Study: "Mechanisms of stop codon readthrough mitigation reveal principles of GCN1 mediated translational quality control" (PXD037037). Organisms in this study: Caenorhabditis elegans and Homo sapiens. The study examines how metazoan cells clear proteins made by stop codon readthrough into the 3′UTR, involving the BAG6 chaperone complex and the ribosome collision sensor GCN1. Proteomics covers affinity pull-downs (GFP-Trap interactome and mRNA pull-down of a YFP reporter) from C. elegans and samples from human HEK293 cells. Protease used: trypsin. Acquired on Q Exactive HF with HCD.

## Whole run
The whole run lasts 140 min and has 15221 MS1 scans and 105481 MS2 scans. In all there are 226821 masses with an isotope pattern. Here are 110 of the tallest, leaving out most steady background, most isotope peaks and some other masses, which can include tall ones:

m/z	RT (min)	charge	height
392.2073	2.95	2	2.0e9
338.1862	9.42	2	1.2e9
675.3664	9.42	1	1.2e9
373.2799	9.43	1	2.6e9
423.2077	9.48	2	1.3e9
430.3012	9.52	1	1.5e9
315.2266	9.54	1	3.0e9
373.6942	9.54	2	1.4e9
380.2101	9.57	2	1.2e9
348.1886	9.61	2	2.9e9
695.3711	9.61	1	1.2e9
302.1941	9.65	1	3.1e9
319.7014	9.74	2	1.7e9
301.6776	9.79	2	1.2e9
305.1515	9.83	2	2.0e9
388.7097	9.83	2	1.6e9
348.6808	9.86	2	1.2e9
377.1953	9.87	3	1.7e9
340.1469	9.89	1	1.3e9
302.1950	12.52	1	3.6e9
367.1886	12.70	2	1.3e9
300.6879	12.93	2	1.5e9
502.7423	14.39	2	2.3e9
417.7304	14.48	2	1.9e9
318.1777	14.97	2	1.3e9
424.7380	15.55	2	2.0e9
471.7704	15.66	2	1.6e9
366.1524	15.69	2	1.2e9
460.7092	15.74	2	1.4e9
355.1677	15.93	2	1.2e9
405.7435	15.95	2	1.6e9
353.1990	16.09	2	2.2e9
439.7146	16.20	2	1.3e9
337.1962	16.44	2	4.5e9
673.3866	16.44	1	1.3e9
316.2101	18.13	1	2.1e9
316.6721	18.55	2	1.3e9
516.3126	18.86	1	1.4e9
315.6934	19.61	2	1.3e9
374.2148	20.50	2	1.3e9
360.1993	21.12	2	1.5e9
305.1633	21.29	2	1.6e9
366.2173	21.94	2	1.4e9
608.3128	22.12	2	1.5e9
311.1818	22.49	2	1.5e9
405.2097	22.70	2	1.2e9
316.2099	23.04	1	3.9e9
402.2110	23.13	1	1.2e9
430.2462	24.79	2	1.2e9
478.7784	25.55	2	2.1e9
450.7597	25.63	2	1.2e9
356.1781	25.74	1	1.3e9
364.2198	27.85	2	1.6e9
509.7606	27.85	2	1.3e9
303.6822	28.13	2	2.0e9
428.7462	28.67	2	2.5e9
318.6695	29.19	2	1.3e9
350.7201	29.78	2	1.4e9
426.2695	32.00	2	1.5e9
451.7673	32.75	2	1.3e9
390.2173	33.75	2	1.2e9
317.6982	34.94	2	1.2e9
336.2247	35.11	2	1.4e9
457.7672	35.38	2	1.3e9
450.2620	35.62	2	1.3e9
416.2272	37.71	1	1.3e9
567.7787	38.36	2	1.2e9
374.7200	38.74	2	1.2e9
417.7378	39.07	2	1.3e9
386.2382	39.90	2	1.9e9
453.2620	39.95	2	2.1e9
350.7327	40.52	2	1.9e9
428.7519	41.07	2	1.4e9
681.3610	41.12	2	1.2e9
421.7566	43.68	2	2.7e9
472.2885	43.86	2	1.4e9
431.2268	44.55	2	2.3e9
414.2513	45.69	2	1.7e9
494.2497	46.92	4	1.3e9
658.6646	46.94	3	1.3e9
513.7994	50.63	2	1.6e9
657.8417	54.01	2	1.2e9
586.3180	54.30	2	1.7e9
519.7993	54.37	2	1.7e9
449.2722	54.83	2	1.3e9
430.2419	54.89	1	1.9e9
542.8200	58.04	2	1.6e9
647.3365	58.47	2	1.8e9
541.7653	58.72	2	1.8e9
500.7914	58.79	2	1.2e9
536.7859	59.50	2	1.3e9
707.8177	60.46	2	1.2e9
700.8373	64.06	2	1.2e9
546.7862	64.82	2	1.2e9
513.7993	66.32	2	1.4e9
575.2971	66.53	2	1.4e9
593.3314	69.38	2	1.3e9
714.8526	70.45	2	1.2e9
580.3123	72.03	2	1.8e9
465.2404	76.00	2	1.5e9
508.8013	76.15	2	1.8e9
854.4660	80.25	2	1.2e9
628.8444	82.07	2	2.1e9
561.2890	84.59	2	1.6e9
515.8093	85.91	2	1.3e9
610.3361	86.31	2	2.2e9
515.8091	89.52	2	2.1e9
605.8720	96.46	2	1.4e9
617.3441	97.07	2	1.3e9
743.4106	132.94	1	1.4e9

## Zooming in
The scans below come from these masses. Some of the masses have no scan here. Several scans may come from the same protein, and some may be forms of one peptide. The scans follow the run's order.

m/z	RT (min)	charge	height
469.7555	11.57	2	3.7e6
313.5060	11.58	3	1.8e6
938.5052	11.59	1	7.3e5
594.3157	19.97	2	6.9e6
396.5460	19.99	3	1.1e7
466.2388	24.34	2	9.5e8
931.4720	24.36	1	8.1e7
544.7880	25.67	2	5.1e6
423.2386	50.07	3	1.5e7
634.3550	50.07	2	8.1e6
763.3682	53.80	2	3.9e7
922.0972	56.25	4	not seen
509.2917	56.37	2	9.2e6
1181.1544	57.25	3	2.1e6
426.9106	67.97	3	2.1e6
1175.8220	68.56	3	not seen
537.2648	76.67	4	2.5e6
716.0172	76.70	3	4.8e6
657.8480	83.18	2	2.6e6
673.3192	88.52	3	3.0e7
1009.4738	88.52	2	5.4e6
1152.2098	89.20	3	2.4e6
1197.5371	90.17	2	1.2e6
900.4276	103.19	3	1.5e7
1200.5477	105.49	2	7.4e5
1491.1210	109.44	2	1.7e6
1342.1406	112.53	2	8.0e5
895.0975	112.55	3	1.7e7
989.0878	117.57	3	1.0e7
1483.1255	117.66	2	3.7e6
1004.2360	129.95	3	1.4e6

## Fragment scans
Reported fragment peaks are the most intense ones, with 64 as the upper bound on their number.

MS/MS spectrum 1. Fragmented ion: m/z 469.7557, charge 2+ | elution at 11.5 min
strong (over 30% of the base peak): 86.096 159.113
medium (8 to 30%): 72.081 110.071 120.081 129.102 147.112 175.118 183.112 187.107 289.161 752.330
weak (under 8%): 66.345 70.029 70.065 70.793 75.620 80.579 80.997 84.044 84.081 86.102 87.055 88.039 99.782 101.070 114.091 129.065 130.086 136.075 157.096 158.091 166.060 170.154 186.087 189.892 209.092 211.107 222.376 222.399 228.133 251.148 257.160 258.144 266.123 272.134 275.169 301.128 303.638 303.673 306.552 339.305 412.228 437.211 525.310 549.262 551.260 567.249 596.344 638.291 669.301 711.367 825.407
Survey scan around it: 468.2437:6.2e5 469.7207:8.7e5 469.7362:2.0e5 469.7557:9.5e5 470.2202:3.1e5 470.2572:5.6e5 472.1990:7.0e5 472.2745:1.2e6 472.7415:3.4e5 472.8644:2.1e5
Proposed peptide: LNDALHQK
P(correct): 99%
Also possible: none in contention
Protein: Progesterone-induced-blocking factor 1 (PIBF1, Q8WXW3, Homo sapiens)
Ion assignments: 147.112 (y1) | 275.169 (y2) | 412.228 (y3) | 525.310 (y4) | 596.344 (y5) | 711.367 (y6) | 825.407 (y7) | 228.133 (b2) | 129.102 (y1-H2O) | 130.086 (y1-NH3) | 257.160 (y2-H2O) | 258.144 (y2-NH3) | 211.107 (b2-NH3) | 437.211 (int(DALH)) | 84.044 (immonium Q-NH3) | 84.081 (immonium K-NH3) | 86.096 (immonium L/I) | 87.055 (immonium N) | 88.039 (immonium D) | 101.070 (immonium Q) | 110.071 (immonium H)

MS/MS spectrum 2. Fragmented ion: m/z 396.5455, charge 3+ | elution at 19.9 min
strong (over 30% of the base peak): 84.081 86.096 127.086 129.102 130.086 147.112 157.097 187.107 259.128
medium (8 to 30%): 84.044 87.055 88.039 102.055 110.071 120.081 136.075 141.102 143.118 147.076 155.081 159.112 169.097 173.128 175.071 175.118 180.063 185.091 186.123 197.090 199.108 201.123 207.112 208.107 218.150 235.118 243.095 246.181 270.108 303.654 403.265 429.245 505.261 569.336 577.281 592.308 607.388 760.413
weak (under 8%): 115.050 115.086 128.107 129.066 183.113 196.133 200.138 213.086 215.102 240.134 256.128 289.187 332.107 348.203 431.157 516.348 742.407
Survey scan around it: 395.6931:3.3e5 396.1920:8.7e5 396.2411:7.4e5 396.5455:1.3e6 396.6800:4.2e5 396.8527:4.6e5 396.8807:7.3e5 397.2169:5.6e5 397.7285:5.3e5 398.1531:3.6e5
Proposed peptide: GPSSVEDIK(cam)AK
P(correct): 90%
Also possible: none in contention
Protein: Nucleophosmin (NPM1, P06748, Homo sapiens)
Ion assignments: 147.112 (y1) | 218.150 (y2) | 403.265 (y3) | 516.348 (y4) | 760.413 (y6) | 155.081 (b2) | 129.102 (y1-H2O) | 130.086 (y1-NH3) | 200.138 (y2-H2O) | 201.123 (y2-NH3) | 742.407 (y6-H2O) | 127.086 (a2) | 84.044 (immonium E-H2O) | 84.081 (immonium K-NH3) | 86.096 (immonium L/I) | 88.039 (immonium D) | 102.055 (immonium E)

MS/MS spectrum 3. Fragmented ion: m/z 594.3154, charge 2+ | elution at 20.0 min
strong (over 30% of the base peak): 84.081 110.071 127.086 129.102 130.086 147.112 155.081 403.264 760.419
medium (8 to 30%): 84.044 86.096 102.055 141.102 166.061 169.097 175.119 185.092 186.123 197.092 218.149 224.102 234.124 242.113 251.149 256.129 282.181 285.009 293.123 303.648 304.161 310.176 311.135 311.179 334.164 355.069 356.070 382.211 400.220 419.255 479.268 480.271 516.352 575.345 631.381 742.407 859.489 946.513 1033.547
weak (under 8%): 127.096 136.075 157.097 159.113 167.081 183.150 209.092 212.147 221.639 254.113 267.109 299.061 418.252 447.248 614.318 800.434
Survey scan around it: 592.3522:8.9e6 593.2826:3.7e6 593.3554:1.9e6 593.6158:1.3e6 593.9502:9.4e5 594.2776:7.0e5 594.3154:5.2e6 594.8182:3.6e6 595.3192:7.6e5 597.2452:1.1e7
The same neutral mass as scan 2, at another charge and at about the same time. Recurring here: that scan's b2, y1, y2, y3, y4 and y6.
Proposed peptide: GPSSVEDIK(cam)AK
P(correct): 90%
Also possible: none in contention
Protein: Nucleophosmin (NPM1, P06748, Homo sapiens)
Ion assignments: 147.112 (y1) | 218.149 (y2) | 403.264 (y3) | 516.352 (y4) | 631.381 (y5) | 760.419 (y6) | 859.489 (y7) | 946.513 (y8) | 1033.547 (y9) | 155.081 (b2) | 242.113 (b3) | 129.102 (y1-H2O) | 130.086 (y1-NH3) | 742.407 (y6-H2O) | 224.102 (b3-H2O) | 311.135 (b4-H2O) | 127.086 (a2) | 157.097 (int(PS-CO)) | 167.081 (int(PS-H2O)) | 185.092 (int(PS)) | 84.044 (immonium E-H2O) | 84.081 (immonium K-NH3) | 86.096 (immonium L/I) | 102.055 (immonium E)

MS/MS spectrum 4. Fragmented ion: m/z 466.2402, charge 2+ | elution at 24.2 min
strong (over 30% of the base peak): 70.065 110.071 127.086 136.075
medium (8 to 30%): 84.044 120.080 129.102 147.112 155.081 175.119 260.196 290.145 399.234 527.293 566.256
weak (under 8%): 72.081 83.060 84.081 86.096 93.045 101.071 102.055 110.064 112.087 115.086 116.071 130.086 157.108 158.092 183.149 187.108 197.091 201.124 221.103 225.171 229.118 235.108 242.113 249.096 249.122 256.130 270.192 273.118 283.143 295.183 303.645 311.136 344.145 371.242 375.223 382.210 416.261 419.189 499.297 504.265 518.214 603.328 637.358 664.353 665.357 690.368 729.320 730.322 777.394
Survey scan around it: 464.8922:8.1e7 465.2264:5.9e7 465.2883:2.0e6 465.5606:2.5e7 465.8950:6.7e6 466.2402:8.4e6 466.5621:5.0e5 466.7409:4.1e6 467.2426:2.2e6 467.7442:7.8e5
Against scan 2, the neutral mass is about 256.15 Da lighter. Recurring here: that scan's b2 and y1. Shifted by that mass: that scan's y4 to 260.196 (y2 here), y6 to 504.265 (y4 here).
Proposed peptide: GPSSVEDIK
P(correct): 99%
Also possible: none in contention
Protein: Nucleophosmin (NPM1, P06748, Homo sapiens)
Ion assignments: 147.112 (y1) | 260.196 (y2) | 375.223 (y3) | 504.265 (y4) | 603.328 (y5) | 690.368 (y6) | 777.394 (y7) | 155.081 (b2) | 242.113 (b3) | 129.102 (y1-H2O) | 130.086 (y1-NH3) | 311.136 (b4-H2O) | 127.086 (a2) | 344.145 (int(VED)) | 70.065 (immonium P) | 72.081 (immonium V) | 84.044 (immonium E-H2O) | 84.081 (immonium K-NH3) | 86.096 (immonium L/I) | 102.055 (immonium E)

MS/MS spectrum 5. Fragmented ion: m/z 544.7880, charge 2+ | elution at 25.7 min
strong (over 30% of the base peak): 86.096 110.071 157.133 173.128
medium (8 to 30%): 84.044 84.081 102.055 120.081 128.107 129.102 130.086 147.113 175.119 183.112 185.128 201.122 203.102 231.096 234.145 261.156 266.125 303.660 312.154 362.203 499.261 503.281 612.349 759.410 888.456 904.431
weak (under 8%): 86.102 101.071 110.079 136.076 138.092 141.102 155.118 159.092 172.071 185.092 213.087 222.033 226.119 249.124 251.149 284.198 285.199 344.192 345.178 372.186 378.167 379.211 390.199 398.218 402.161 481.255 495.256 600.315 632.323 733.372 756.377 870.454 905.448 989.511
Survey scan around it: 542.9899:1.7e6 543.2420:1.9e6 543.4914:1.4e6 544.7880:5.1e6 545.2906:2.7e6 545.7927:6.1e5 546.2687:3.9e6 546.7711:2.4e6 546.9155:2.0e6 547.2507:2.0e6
Proposed peptide: VTEFLHQSK
P(correct): 99%
Also possible: none in contention
Protein: Progesterone-induced-blocking factor 1 (PIBF1, Q8WXW3, Homo sapiens)
Ion assignments: 147.113 (y1) | 234.145 (y2) | 362.203 (y3) | 499.261 (y4) | 612.349 (y5) | 759.410 (y6) | 888.456 (y7) | 989.511 (y8) | 495.256 (y8++) | 201.122 (b2) | 129.102 (y1-H2O) | 130.086 (y1-NH3) | 344.192 (y3-H2O) | 345.178 (y3-NH3) | 481.255 (y4-H2O) | 870.454 (y7-H2O) | 183.112 (b2-H2O) | 312.154 (b3-H2O) | 173.128 (a2) | 203.102 (int(TE-CO)) | 213.087 (int(TE-H2O)) | 231.096 (int(TE)) | 251.149 (int(LH)) | 266.125 (int(HQ)) | 378.167 (int(TEF)) | 379.211 (int(LHQ)) | 390.199 (int(EFL)) | 398.218 (int(FLH)) | 84.044 (immonium E-H2O) | 84.081 (immonium K-NH3) | 86.096 (immonium L/I) | 101.071 (immonium Q) | 102.055 (immonium E) | 110.071 (immonium H) | 120.081 (immonium F)

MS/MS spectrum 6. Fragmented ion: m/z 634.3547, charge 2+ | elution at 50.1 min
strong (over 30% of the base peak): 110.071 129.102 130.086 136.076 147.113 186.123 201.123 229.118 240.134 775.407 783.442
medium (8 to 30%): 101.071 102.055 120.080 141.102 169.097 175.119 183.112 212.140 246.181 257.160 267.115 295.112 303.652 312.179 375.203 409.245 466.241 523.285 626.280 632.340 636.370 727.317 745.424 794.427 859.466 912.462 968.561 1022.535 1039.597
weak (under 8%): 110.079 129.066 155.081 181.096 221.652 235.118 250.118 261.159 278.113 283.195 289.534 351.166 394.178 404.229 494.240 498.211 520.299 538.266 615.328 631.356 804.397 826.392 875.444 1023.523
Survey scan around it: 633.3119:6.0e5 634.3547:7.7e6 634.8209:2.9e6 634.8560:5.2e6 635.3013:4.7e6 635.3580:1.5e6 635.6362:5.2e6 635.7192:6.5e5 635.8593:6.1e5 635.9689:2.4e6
Proposed peptide: VEAK(cam)FINYVK
P(correct): 90%
Also possible: none in contention
Protein: Nucleophosmin (NPM1, P06748, Homo sapiens)
Ion assignments: 147.113 (y1) | 246.181 (y2) | 409.245 (y3) | 523.285 (y4) | 636.370 (y5) | 783.442 (y6) | 968.561 (y7) | 1039.597 (y8) | 520.299 (y8++) | 229.118 (b2) | 632.340 (b5) | 745.424 (b6) | 859.466 (b7) | 1022.535 (b8) | 129.102 (y1-H2O) | 130.086 (y1-NH3) | 201.123 (a2) | 250.118 (int(NY-CO)) | 257.160 (int(AK(cam))) | 261.159 (int(FI)) | 278.113 (int(NY)) | 375.203 (int(FIN)) | 404.229 (int(AK(cam)F)) | 538.266 (int(FINY)) | 102.055 (immonium E) | 120.080 (immonium F) | 136.076 (immonium Y)

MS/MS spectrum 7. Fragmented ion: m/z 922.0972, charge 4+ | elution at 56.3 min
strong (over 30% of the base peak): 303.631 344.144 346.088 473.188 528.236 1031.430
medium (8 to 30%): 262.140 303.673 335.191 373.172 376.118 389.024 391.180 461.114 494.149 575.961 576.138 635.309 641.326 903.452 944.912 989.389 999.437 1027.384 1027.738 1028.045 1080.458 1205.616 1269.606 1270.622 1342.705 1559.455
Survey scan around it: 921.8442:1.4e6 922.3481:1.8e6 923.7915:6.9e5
Proposed peptide: DLDEMDDDDDDDDVGDHDDDHPGM(ox)EVVLHEDK at M+2
P(correct): 90%
Also possible: none in contention
Protein: 116 kDa U5 small nuclear ribonucleoprotein component (EFTUD2, Q15029, Homo sapiens)
Ion assignments: 262.140 (y2) | 391.180 (y3) | 528.236 (y4) | 641.326 (y5) | 1269.606 (y11) | 635.309 (y11++) | 944.912 (y16++) | 1080.458 (y19++) | 1027.384 (y27+++) | 344.144 (b3) | 473.188 (b4) | 373.172 (y3-H2O) | 1205.616 (y11-CH4SO) | 346.088 (int(DDD)) | 376.118 (int(DEM)) | 461.114 (int(DDDD))

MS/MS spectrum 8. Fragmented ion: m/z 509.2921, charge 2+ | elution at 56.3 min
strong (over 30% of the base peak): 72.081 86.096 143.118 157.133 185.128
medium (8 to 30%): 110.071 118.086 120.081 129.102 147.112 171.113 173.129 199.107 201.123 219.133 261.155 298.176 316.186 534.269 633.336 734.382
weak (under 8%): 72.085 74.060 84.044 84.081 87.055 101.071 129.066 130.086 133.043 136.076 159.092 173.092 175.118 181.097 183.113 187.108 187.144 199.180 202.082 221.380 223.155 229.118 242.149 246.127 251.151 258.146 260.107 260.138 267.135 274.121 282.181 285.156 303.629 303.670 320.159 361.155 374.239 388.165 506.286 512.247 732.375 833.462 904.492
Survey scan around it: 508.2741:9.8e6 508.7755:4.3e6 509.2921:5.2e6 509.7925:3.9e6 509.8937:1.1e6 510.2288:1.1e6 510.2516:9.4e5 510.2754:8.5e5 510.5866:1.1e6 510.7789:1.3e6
Proposed peptide: LAVTVC(cam)INK
P(correct): 99%
Also possible: none in contention
Protein: 116 kDa U5 small nuclear ribonucleoprotein component (EFTUD2, Q15029, Homo sapiens)
Ion assignments: 147.112 (y1) | 261.155 (y2) | 374.239 (y3) | 534.269 (y4) | 633.336 (y5) | 734.382 (y6) | 904.492 (y8) | 185.128 (b2) | 129.102 (y1-H2O) | 130.086 (y1-NH3) | 157.133 (a2) | 143.118 (int(AV-CO)) | 171.113 (int(AV)) | 173.129 (int(VT-CO)) | 183.113 (int(VT-H2O)) | 201.123 (int(VT)) | 246.127 (int(C(cam)I-CO)) | 260.107 (int(VC(cam))) | 274.121 (int(C(cam)I)) | 361.155 (int(TVC(cam))) | 388.165 (int(C(cam)IN)) | 72.081 (immonium V) | 74.060 (immonium T) | 84.081 (immonium K-NH3) | 86.096 (immonium L/I) | 87.055 (immonium N) | 133.043 (immonium C(cam))

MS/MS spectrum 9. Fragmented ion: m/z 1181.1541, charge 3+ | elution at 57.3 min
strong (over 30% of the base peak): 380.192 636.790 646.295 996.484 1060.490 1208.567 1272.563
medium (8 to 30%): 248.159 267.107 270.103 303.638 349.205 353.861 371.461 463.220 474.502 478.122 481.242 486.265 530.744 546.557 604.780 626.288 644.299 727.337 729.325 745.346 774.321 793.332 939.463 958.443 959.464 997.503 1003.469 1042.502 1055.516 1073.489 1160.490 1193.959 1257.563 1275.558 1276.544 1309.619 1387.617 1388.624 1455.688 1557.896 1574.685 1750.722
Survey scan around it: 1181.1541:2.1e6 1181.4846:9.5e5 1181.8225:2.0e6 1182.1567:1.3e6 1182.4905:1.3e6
Proposed peptide: IEHTYTGGVDSDLGEAM(ox)SDC(cam)DPDGPLM(ox)C(cam)HTTK
P(correct): 99%
Also possible: none in contention
Protein: 116 kDa U5 small nuclear ribonucleoprotein component (EFTUD2, Q15029, Homo sapiens)
Ion assignments: 248.159 (y2) | 349.205 (y3) | 486.265 (y4) | 646.295 (y5) | 793.332 (y6) | 1003.469 (y8) | 1060.490 (y9) | 530.744 (y9++) | 1272.563 (y11) | 636.790 (y11++) | 1387.617 (y12) | 774.321 (y13++) | 380.192 (b3) | 481.242 (b4) | 644.299 (b5) | 745.346 (b6) | 1073.489 (b10) | 1275.558 (b12) | 1388.624 (b13) | 1574.685 (b15) | 939.463 (y8-CH4SO) | 996.484 (y9-CH4SO) | 1042.502 (y9-H2O) | 1208.567 (y11-CH4SO) | 626.288 (b5-H2O) | 727.337 (b6-H2O) | 1257.563 (b12-H2O) | 267.107 (int(EH)) | 478.122 (int(SDC(cam)D))

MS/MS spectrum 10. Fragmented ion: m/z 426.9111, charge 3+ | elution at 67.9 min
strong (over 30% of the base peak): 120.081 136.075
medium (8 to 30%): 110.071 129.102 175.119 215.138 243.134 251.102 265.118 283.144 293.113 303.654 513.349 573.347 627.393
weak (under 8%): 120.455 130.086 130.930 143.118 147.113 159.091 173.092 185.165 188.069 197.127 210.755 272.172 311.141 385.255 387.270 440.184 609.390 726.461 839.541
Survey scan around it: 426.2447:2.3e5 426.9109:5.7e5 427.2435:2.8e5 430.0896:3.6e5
Proposed peptide: FYELVNPLRK
P(correct): 99%
Also possible: none in contention
Protein: Progesterone-induced-blocking factor 1 (PIBF1, Q8WXW3, Homo sapiens)
Ion assignments: 147.113 (y1) | 513.349 (y4) | 627.393 (y5) | 726.461 (y6) | 839.541 (y7) | 311.141 (b2) | 440.184 (b3) | 129.102 (y1-H2O) | 130.086 (y1-NH3) | 283.144 (a2) | 215.138 (int(EL-CO)) | 243.134 (int(EL)) | 265.118 (int(YE-CO)) | 293.113 (int(YE)) | 120.081 (immonium F) | 136.075 (immonium Y)

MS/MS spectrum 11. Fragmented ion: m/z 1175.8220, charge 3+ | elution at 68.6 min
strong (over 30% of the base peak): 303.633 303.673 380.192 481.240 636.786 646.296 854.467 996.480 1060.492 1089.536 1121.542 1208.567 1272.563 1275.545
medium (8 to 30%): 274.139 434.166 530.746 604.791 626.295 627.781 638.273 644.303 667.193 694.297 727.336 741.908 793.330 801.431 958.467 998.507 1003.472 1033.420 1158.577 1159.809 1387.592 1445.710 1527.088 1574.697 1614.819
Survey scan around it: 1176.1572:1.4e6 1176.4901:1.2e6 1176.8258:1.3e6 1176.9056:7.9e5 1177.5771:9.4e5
Relative to scan 9, this peptide measures about 16.00 Da lighter. The peaks in common include scan 9's y5, y6, y8, y9, y9++, y11, y11++ and y12.
Proposed peptide: IEHTYTGGVDSDLGEAMSDC(cam)DPDGPLM(ox)C(cam)HTTK
P(correct): 90%
Also possible: none in contention
Protein: 116 kDa U5 small nuclear ribonucleoprotein component (EFTUD2, Q15029, Homo sapiens)
Ion assignments: 646.296 (y5) | 793.330 (y6) | 1003.472 (y8) | 1060.492 (y9) | 530.746 (y9++) | 1272.563 (y11) | 636.786 (y11++) | 1387.592 (y12) | 694.297 (y12++) | 380.192 (b3) | 481.240 (b4) | 644.303 (b5) | 958.467 (b9) | 1275.545 (b12) | 638.273 (b12++) | 1574.697 (b15) | 1208.567 (y11-CH4SO) | 604.791 (y11-CH4SO++) | 627.781 (y11-H2O++) | 626.295 (b5-H2O) | 727.336 (b6-H2O)

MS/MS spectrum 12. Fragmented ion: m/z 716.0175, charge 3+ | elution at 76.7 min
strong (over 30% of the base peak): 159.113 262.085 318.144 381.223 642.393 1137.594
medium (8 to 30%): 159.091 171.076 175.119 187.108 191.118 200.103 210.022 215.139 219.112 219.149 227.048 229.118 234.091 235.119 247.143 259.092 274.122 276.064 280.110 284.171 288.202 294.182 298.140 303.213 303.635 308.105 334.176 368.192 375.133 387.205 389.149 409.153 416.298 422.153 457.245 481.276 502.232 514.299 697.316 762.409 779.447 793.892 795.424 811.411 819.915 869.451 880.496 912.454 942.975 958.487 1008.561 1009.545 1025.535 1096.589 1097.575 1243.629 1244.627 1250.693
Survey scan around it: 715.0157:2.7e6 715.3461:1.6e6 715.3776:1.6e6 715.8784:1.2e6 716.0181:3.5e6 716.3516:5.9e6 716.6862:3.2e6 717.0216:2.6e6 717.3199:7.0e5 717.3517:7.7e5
Proposed peptide: TC(cam)FVDC(cam)LIEQTHPEIRK
P(correct): 99%
Also possible: none in contention
Protein: 116 kDa U5 small nuclear ribonucleoprotein component (EFTUD2, Q15029, Homo sapiens)
Ion assignments: 303.213 (y2) | 416.298 (y3) | 642.393 (y5) | 779.447 (y6) | 880.496 (y7) | 1008.561 (y8) | 1137.594 (y9) | 1250.693 (y10) | 762.409 (y12++) | 819.915 (y13++) | 869.451 (y14++) | 942.975 (y15++) | 262.085 (b2) | 409.153 (b3) | 381.223 (y6-H2O++) | 811.411 (y13-NH3++) | 234.091 (a2) | 219.149 (int(FV-CO)) | 235.119 (int(HP)) | 247.143 (int(FV)) | 274.122 (int(C(cam)L)) | 276.064 (int(DC(cam))) | 280.110 (int(C(cam)F-CO)) | 308.105 (int(C(cam)F)) | 375.133 (int(VDC(cam))) | 387.205 (int(C(cam)LI)) | 389.149 (int(DC(cam)L)) | 502.232 (int(DC(cam)LI))

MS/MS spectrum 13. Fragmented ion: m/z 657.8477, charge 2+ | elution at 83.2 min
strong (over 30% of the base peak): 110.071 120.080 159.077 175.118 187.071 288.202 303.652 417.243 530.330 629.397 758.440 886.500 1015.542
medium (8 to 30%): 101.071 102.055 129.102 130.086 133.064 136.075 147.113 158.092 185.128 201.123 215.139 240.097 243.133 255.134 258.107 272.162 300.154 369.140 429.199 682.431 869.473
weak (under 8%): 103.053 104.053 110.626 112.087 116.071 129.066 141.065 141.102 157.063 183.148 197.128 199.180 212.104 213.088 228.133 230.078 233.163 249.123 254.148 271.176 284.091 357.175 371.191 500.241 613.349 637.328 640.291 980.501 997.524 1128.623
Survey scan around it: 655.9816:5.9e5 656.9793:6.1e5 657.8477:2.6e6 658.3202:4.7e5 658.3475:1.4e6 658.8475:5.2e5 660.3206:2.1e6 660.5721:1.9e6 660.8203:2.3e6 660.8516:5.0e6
Proposed peptide: DALEQEVIELR
P(correct): 99%
Also possible: none in contention
Protein: Progesterone-induced-blocking factor 1 (PIBF1, Q8WXW3, Homo sapiens)
Ion assignments: 175.118 (y1) | 288.202 (y2) | 417.243 (y3) | 530.330 (y4) | 629.397 (y5) | 758.440 (y6) | 886.500 (y7) | 1015.542 (y8) | 1128.623 (y9) | 187.071 (b2) | 300.154 (b3) | 429.199 (b4) | 158.092 (y1-NH3) | 271.176 (y2-NH3) | 869.473 (y7-NH3) | 997.524 (y8-H2O) | 159.077 (a2) | 272.162 (a3) | 185.128 (int(AL)) | 215.139 (int(LE-CO)) | 240.097 (int(EQ-H2O)) | 243.133 (int(LE)) | 258.107 (int(EQ)) | 357.175 (int(QEV)) | 371.191 (int(LEQ)) | 101.071 (immonium Q) | 102.055 (immonium E) | 112.087 (immonium R-NH3)

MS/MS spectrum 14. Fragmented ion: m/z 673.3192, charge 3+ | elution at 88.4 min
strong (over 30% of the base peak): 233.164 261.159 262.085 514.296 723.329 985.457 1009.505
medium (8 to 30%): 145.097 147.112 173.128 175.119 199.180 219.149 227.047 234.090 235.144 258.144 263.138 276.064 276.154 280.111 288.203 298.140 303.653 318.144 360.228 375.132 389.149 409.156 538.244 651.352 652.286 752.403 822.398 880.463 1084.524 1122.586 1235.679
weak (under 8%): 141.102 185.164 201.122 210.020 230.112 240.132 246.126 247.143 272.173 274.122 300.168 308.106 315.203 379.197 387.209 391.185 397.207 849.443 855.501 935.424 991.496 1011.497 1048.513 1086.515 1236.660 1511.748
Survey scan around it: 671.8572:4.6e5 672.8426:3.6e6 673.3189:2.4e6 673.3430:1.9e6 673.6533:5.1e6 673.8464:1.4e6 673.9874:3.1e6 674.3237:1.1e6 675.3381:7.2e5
Compared with scan 12, this peptide measures about 128.09 Da lighter. Shared peaks include scan 12's b2 and b3. Shifted by that mass: that scan's y2 to 175.119 (y1 here), y3 to 288.203 (y2 here), y5 to 514.296 (y4 here), y6 to 651.352 (y5 here), y7 to 752.403 (y6 here).
Proposed peptide: TC(cam)FVDC(cam)LIEQTHPEIR
P(correct): 99%
Also possible: none in contention
Protein: 116 kDa U5 small nuclear ribonucleoprotein component (EFTUD2, Q15029, Homo sapiens)
Ion assignments: 175.119 (y1) | 288.203 (y2) | 514.296 (y4) | 651.352 (y5) | 752.403 (y6) | 880.463 (y7) | 1009.505 (y8) | 1122.586 (y9) | 1235.679 (y10) | 262.085 (b2) | 409.156 (b3) | 991.496 (y8-H2O) | 234.090 (a2) | 375.132 (int(VDC(cam))) | 387.209 (int(C(cam)LI)) | 389.149 (int(DC(cam)L))
Probably mixed in: FLVYVANFDEK, charge 2, m/z 672.84; its peaks: 147.112 (y1) | 261.159 (b2) | 276.154 (y2) | 360.228 (b3) | 391.185 (y3) | 723.329 (y6) | 822.398 (y7) | 985.457 (y8) | 1084.524 (y9)

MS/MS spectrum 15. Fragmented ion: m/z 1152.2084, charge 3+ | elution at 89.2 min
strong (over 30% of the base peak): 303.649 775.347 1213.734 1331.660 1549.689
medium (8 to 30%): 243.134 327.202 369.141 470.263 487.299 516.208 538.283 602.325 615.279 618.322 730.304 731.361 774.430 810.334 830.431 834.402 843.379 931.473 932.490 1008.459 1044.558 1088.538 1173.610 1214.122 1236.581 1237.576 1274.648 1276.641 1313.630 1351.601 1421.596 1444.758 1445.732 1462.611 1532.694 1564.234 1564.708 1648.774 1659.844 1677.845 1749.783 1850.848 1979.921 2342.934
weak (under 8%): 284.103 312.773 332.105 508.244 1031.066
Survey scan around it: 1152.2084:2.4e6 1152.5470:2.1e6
Proposed peptide: VNISSSLESEDISLETTVPTDDISSSEEREGK at M+1
P(correct): 90%
Also possible: none in contention
Protein: Progesterone-induced-blocking factor 1 (PIBF1, Q8WXW3, Homo sapiens)
Ion assignments: 618.322 (y5) | 834.402 (y7) | 1008.459 (y9) | 1236.581 (y11) | 1351.601 (y12) | 1549.689 (y14) | 775.347 (y14++) | 1648.774 (y15) | 1749.783 (y16) | 1850.848 (y17) | 1979.921 (y18) | 1564.234 (y29++) | 327.202 (b3) | 830.431 (b8) | 1532.694 (y14-NH3) | 1237.576 (y11 M+1)

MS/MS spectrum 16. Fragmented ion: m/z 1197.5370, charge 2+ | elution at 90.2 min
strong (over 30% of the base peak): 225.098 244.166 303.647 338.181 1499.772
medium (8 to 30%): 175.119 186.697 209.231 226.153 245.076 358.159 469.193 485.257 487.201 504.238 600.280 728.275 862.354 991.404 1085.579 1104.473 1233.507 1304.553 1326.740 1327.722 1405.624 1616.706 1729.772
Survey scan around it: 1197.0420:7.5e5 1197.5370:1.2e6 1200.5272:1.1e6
Proposed peptide: ELDEIIM(ox)QTAEIENEDEAER at M+1
P(correct): 98%
Also possible: none in contention
Protein: Progesterone-induced-blocking factor 1 (PIBF1, Q8WXW3, Homo sapiens)
Ion assignments: 175.119 (y1) | 504.238 (y4) | 862.354 (y7) | 991.404 (y8) | 1104.473 (y9) | 1233.507 (y10) | 1304.553 (y11) | 1405.624 (y12) | 358.159 (b3) | 487.201 (b4) | 600.280 (b5) | 1616.706 (y14-CH4SO) | 1729.772 (y15-CH4SO) | 469.193 (b4-H2O)

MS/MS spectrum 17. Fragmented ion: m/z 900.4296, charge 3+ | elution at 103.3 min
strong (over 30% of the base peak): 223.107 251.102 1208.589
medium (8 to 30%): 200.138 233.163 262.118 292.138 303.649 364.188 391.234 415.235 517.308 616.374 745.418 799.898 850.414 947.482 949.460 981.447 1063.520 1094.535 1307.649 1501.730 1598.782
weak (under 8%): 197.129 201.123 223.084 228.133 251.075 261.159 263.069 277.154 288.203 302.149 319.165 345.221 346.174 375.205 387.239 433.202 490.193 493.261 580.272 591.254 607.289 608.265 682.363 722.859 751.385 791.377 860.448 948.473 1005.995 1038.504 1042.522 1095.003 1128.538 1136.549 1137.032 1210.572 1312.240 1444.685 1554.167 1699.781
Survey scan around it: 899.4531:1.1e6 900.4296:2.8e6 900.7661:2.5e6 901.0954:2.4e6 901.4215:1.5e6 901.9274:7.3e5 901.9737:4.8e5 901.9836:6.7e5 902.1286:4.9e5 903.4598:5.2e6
Proposed peptide: SYLFNIM(ox)DTPGHVNFSDEVTAGLR
P(correct): 99%
Also possible: none in contention
Protein: 116 kDa U5 small nuclear ribonucleoprotein component (EFTUD2, Q15029, Homo sapiens)
Ion assignments: 288.203 (y2) | 345.221 (y3) | 517.308 (y5) | 616.374 (y6) | 745.418 (y7) | 860.448 (y8) | 947.482 (y9) | 1094.535 (y10) | 1208.589 (y11) | 1307.649 (y12) | 722.859 (y13++) | 1501.730 (y14) | 751.385 (y14++) | 1598.782 (y15) | 799.898 (y15++) | 850.414 (y16++) | 981.447 (y18++) | 1095.003 (y20++) | 251.102 (b2) | 364.188 (b3) | 791.377 (y15-NH3++) | 346.174 (b3-H2O) | 607.289 (b5-H2O) | 608.265 (b5-NH3) | 223.107 (a2) | 200.138 (int(NI-CO)) | 201.123 (int(VT)) | 228.133 (int(NI)) | 233.163 (int(LF-CO)) | 261.159 (int(LF)) | 262.118 (int(FN)) | 263.069 (int(M(ox)D)) | 277.154 (int(YL)) | 292.138 (int(PGH)) | 490.193 (int(NIM(ox)D))

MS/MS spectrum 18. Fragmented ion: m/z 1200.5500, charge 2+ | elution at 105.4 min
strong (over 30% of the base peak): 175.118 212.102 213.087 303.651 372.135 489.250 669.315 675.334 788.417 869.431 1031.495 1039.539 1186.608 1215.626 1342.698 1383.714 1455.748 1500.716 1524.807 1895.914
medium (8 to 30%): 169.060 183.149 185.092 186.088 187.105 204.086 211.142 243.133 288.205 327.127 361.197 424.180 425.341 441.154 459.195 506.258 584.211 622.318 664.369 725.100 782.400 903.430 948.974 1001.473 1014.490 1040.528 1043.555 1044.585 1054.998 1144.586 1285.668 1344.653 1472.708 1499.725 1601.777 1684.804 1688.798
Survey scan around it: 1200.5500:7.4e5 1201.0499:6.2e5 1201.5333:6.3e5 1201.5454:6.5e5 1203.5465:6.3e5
Proposed peptide: NC(cam)FRMTDQEAIQDLWQWR at M+3
P(correct): 98%
Also possible: none in contention
Protein: Nucleophosmin (NPM1, P06748, Homo sapiens)
Ion assignments: 175.118 (y1) | 361.197 (y2) | 489.250 (y3) | 675.334 (y4) | 788.417 (y5) | 903.430 (y6) | 1031.495 (y7) | 1144.586 (y8) | 1215.626 (y9) | 1344.653 (y10) | 1472.708 (y11) | 1688.798 (y13) | 1014.490 (y7-NH3)

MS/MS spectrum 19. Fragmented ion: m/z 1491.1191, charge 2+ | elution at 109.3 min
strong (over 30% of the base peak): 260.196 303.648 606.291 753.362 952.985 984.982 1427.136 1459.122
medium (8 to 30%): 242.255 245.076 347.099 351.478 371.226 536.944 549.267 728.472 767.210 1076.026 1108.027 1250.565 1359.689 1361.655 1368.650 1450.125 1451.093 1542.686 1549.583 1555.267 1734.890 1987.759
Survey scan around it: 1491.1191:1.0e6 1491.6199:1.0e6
Proposed peptide: (ac)-MEDSM(ox)DMDM(ox)SPLRPQNYLFGC(cam)ELK
P(correct): 50%
Also possible: (ac)-M(ox)EDSMDMDM(ox)SPLRPQNYLFGC(cam)ELK - 30%
Localization is not certain.
Protein: Nucleophosmin (NPM1, P06748, Homo sapiens), if the peptide is right
Ion assignments, taking the likeliest candidate: 260.196 (y2) | 549.267 (y4) | 606.291 (y5) | 753.362 (y6) | 1368.650 (y11) | 1734.890 (y14) | 984.982 (y16++) | 1108.027 (y18++) | 767.210 (b6) | 371.226 (y3-H2O) | 952.985 (y16-CH4SO++) | 1549.583 (b13-CH4SO) | 1459.122 (precursor-CH4SO++) | 347.099 (int(GC(cam)E))

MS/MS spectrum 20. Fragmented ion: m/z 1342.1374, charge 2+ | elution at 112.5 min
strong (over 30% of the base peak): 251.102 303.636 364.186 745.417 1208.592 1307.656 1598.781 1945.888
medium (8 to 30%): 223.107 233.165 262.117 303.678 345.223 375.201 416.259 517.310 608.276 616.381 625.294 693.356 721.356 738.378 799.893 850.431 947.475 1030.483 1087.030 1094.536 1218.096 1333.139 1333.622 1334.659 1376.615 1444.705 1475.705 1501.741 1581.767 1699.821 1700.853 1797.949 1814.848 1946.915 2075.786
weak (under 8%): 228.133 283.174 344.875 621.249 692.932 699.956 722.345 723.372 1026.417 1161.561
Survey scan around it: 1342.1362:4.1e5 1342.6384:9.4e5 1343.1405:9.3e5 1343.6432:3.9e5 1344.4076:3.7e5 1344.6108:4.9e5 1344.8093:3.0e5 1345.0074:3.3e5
Against scan 17, this peptide measures about 16.01 Da lighter. Shared peaks include scan 17's y9, y10, y11, y12, y14, y15, y15++ and y16++.
Proposed peptide: SYLFNIMDTPGHVNFSDEVTAGLR
P(correct): 99%
Also possible: none in contention
Protein: 116 kDa U5 small nuclear ribonucleoprotein component (EFTUD2, Q15029, Homo sapiens)
Ion assignments: 345.223 (y3) | 416.259 (y4) | 517.310 (y5) | 616.381 (y6) | 745.417 (y7) | 947.475 (y9) | 1094.536 (y10) | 1208.592 (y11) | 1307.656 (y12) | 1444.705 (y13) | 1501.741 (y14) | 1598.781 (y15) | 799.893 (y15++) | 1699.821 (y16) | 850.431 (y16++) | 1814.848 (y17) | 1945.888 (y18) | 1087.030 (y20++) | 251.102 (b2) | 364.186 (b3) | 625.294 (b5) | 738.378 (b6) | 1376.615 (b12) | 1475.705 (b13) | 1581.767 (y15-NH3) | 608.276 (b5-NH3) | 721.356 (b6-NH3) | 223.107 (a2) | 1333.139 (precursor-H2O++) | 1333.622 (precursor-NH3++) | 228.133 (int(NI)) | 262.117 (int(FN)) | 375.201 (int(LFN))

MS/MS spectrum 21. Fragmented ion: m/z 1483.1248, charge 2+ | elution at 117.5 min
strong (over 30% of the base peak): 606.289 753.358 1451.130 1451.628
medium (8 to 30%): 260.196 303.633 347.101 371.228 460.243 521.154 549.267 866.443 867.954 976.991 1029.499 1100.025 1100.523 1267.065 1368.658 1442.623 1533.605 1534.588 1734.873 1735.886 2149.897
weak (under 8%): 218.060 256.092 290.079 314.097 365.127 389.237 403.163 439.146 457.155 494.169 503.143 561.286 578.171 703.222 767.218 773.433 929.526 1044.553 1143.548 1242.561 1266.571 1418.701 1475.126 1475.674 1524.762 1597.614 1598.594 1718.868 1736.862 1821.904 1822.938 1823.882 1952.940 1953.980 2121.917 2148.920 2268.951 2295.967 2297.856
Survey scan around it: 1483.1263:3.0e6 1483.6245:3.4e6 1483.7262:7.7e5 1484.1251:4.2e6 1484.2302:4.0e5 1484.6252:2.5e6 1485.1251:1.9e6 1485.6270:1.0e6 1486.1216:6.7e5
Proposed peptide: (ac)-M(ox)EDSMDMDMSPLRPQNYLFGC(cam)ELK
P(correct): 99%
Also possible: none in contention
Protein: Nucleophosmin (NPM1, P06748, Homo sapiens)
Ion assignments: 260.196 (y2) | 389.237 (y3) | 549.267 (y4) | 606.289 (y5) | 753.358 (y6) | 866.443 (y7) | 1029.499 (y8) | 1143.548 (y9) | 1368.658 (y11) | 1524.762 (y12) | 1734.873 (y14) | 867.954 (y14++) | 1821.904 (y15) | 1952.940 (y16) | 976.991 (y16++) | 1100.025 (y18++) | 1266.571 (y21++) | 521.154 (b4) | 767.218 (b6) | 1597.614 (b13) | 371.228 (y3-H2O) | 457.155 (b4-CH4SO) | 503.143 (b4-H2O) | 703.222 (b6-CH4SO) | 1533.605 (b13-CH4SO) | 2295.967 (b19-CH4SO) | 1451.130 (precursor-CH4SO++) | 347.101 (int(GC(cam)E)) | 365.127 (int(FGC(cam))) | 403.163 (int(C(cam)EL)) | 494.169 (int(FGC(cam)E)) | 1100.523 (y18++ M+1) | 1267.065 (y21++ M+1) | 1451.628 (precursor-CH4SO++ M+1) | 1735.886 (y14 M+1)

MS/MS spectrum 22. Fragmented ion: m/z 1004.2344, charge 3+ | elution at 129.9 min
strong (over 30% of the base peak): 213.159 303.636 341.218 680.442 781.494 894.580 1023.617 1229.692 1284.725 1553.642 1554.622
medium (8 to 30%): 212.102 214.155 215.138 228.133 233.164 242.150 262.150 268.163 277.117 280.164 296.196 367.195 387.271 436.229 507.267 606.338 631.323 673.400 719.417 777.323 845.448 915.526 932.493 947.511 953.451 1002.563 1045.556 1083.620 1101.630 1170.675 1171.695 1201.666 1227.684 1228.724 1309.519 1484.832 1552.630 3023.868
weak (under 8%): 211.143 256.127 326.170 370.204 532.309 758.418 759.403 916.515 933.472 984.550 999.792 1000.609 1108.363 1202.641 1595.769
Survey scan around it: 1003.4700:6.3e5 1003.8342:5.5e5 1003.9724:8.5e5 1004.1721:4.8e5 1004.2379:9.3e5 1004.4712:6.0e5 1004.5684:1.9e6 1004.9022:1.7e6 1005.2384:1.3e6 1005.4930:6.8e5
Proposed peptide: VTLATLK(cam)MSVQPTVSLGGFEITPPVVLR
P(correct): 40%
Also possible: none in contention
Protein: Nucleophosmin (NPM1, P06748, Homo sapiens), if the peptide is right
Ion assignments: 387.271 (y3) | 680.442 (y6) | 781.494 (y7) | 894.580 (y8) | 1023.617 (y9) | 1170.675 (y10) | 1284.725 (y12) | 1484.832 (y14) | 915.526 (b8) | 1002.563 (b9) | 1101.630 (b10) | 1229.692 (b11) | 296.196 (b3-H2O) | 984.550 (b9-H2O) | 1083.620 (b10-H2O) | 606.338 (b11-H2O++) | 228.133 (int(LGG))

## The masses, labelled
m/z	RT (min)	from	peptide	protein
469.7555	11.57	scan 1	LNDALHQK	PIBF1
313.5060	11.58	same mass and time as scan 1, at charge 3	LNDALHQK	PIBF1
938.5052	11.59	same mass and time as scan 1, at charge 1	LNDALHQK	PIBF1
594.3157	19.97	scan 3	GPSSVEDIK(cam)AK	NPM1
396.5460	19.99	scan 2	GPSSVEDIK(cam)AK	NPM1
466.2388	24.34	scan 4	GPSSVEDIK	NPM1
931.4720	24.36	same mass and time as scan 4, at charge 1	GPSSVEDIK	NPM1
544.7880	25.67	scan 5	VTEFLHQSK	PIBF1
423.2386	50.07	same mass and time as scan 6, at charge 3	VEAK(cam)FINYVK	NPM1
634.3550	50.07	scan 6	VEAK(cam)FINYVK	NPM1
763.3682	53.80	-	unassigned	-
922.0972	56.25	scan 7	DLDEMDDDDDDDDVGDHDDDHPGM(ox)EVVLHEDK at M+2	EFTUD2
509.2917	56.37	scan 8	LAVTVC(cam)INK	EFTUD2
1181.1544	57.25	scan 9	IEHTYTGGVDSDLGEAM(ox)SDC(cam)DPDGPLM(ox)C(cam)HTTK	EFTUD2
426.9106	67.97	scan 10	FYELVNPLRK	PIBF1
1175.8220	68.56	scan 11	IEHTYTGGVDSDLGEAMSDC(cam)DPDGPLM(ox)C(cam)HTTK	EFTUD2
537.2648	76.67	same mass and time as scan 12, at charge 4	TC(cam)FVDC(cam)LIEQTHPEIRK	EFTUD2
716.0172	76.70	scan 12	TC(cam)FVDC(cam)LIEQTHPEIRK	EFTUD2
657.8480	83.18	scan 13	DALEQEVIELR	PIBF1
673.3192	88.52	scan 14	TC(cam)FVDC(cam)LIEQTHPEIR	EFTUD2
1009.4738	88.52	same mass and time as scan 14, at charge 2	TC(cam)FVDC(cam)LIEQTHPEIR	EFTUD2
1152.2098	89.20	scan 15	VNISSSLESEDISLETTVPTDDISSSEEREGK at M+1	PIBF1
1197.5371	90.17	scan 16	ELDEIIM(ox)QTAEIENEDEAER at M+1	PIBF1
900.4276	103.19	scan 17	SYLFNIM(ox)DTPGHVNFSDEVTAGLR	EFTUD2
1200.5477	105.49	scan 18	NC(cam)FRMTDQEAIQDLWQWR at M+3	NPM1
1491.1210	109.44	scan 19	(ac)-MEDSM(ox)DMDM(ox)SPLRPQNYLFGC(cam)ELK (only a guess)	NPM1, if the peptide is right
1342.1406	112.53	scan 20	SYLFNIMDTPGHVNFSDEVTAGLR	EFTUD2
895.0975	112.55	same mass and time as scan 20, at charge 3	SYLFNIMDTPGHVNFSDEVTAGLR	EFTUD2
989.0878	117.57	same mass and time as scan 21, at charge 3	(ac)-M(ox)EDSMDMDMSPLRPQNYLFGC(cam)ELK	NPM1
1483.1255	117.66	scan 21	(ac)-M(ox)EDSMDMDMSPLRPQNYLFGC(cam)ELK	NPM1
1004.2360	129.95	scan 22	VTLATLK(cam)MSVQPTVSLGGFEITPPVVLR (only a guess)	NPM1, if the peptide is right

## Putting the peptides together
- Scans 1, 5, 10, 13, 15 and 16: 6 peptides of Progesterone-induced-blocking factor 1 (PIBF1, Q8WXW3, Homo sapiens). These scans cover residues 12-43, 92-99, 187-196, 272-282, 453-461 and 536-555 of its 757 residues.
- Scans 2, 3, 4, 6, 18 and 21: 5 peptides of Nucleophosmin (NPM1, P06748, Homo sapiens). These scans cover residues 1-24, 240-250 and 264-291 of its 294 residues. Scans 19 and 22 may belong here too.
- Scans 7, 8, 9, 11, 12, 14, 17 and 20: 6 peptides of 116 kDa U5 small nuclear ribonucleoprotein component (EFTUD2, Q15029, Homo sapiens). These scans cover residues 32-63, 143-159, 197-220, 251-259 and 449-480 of its 972 residues.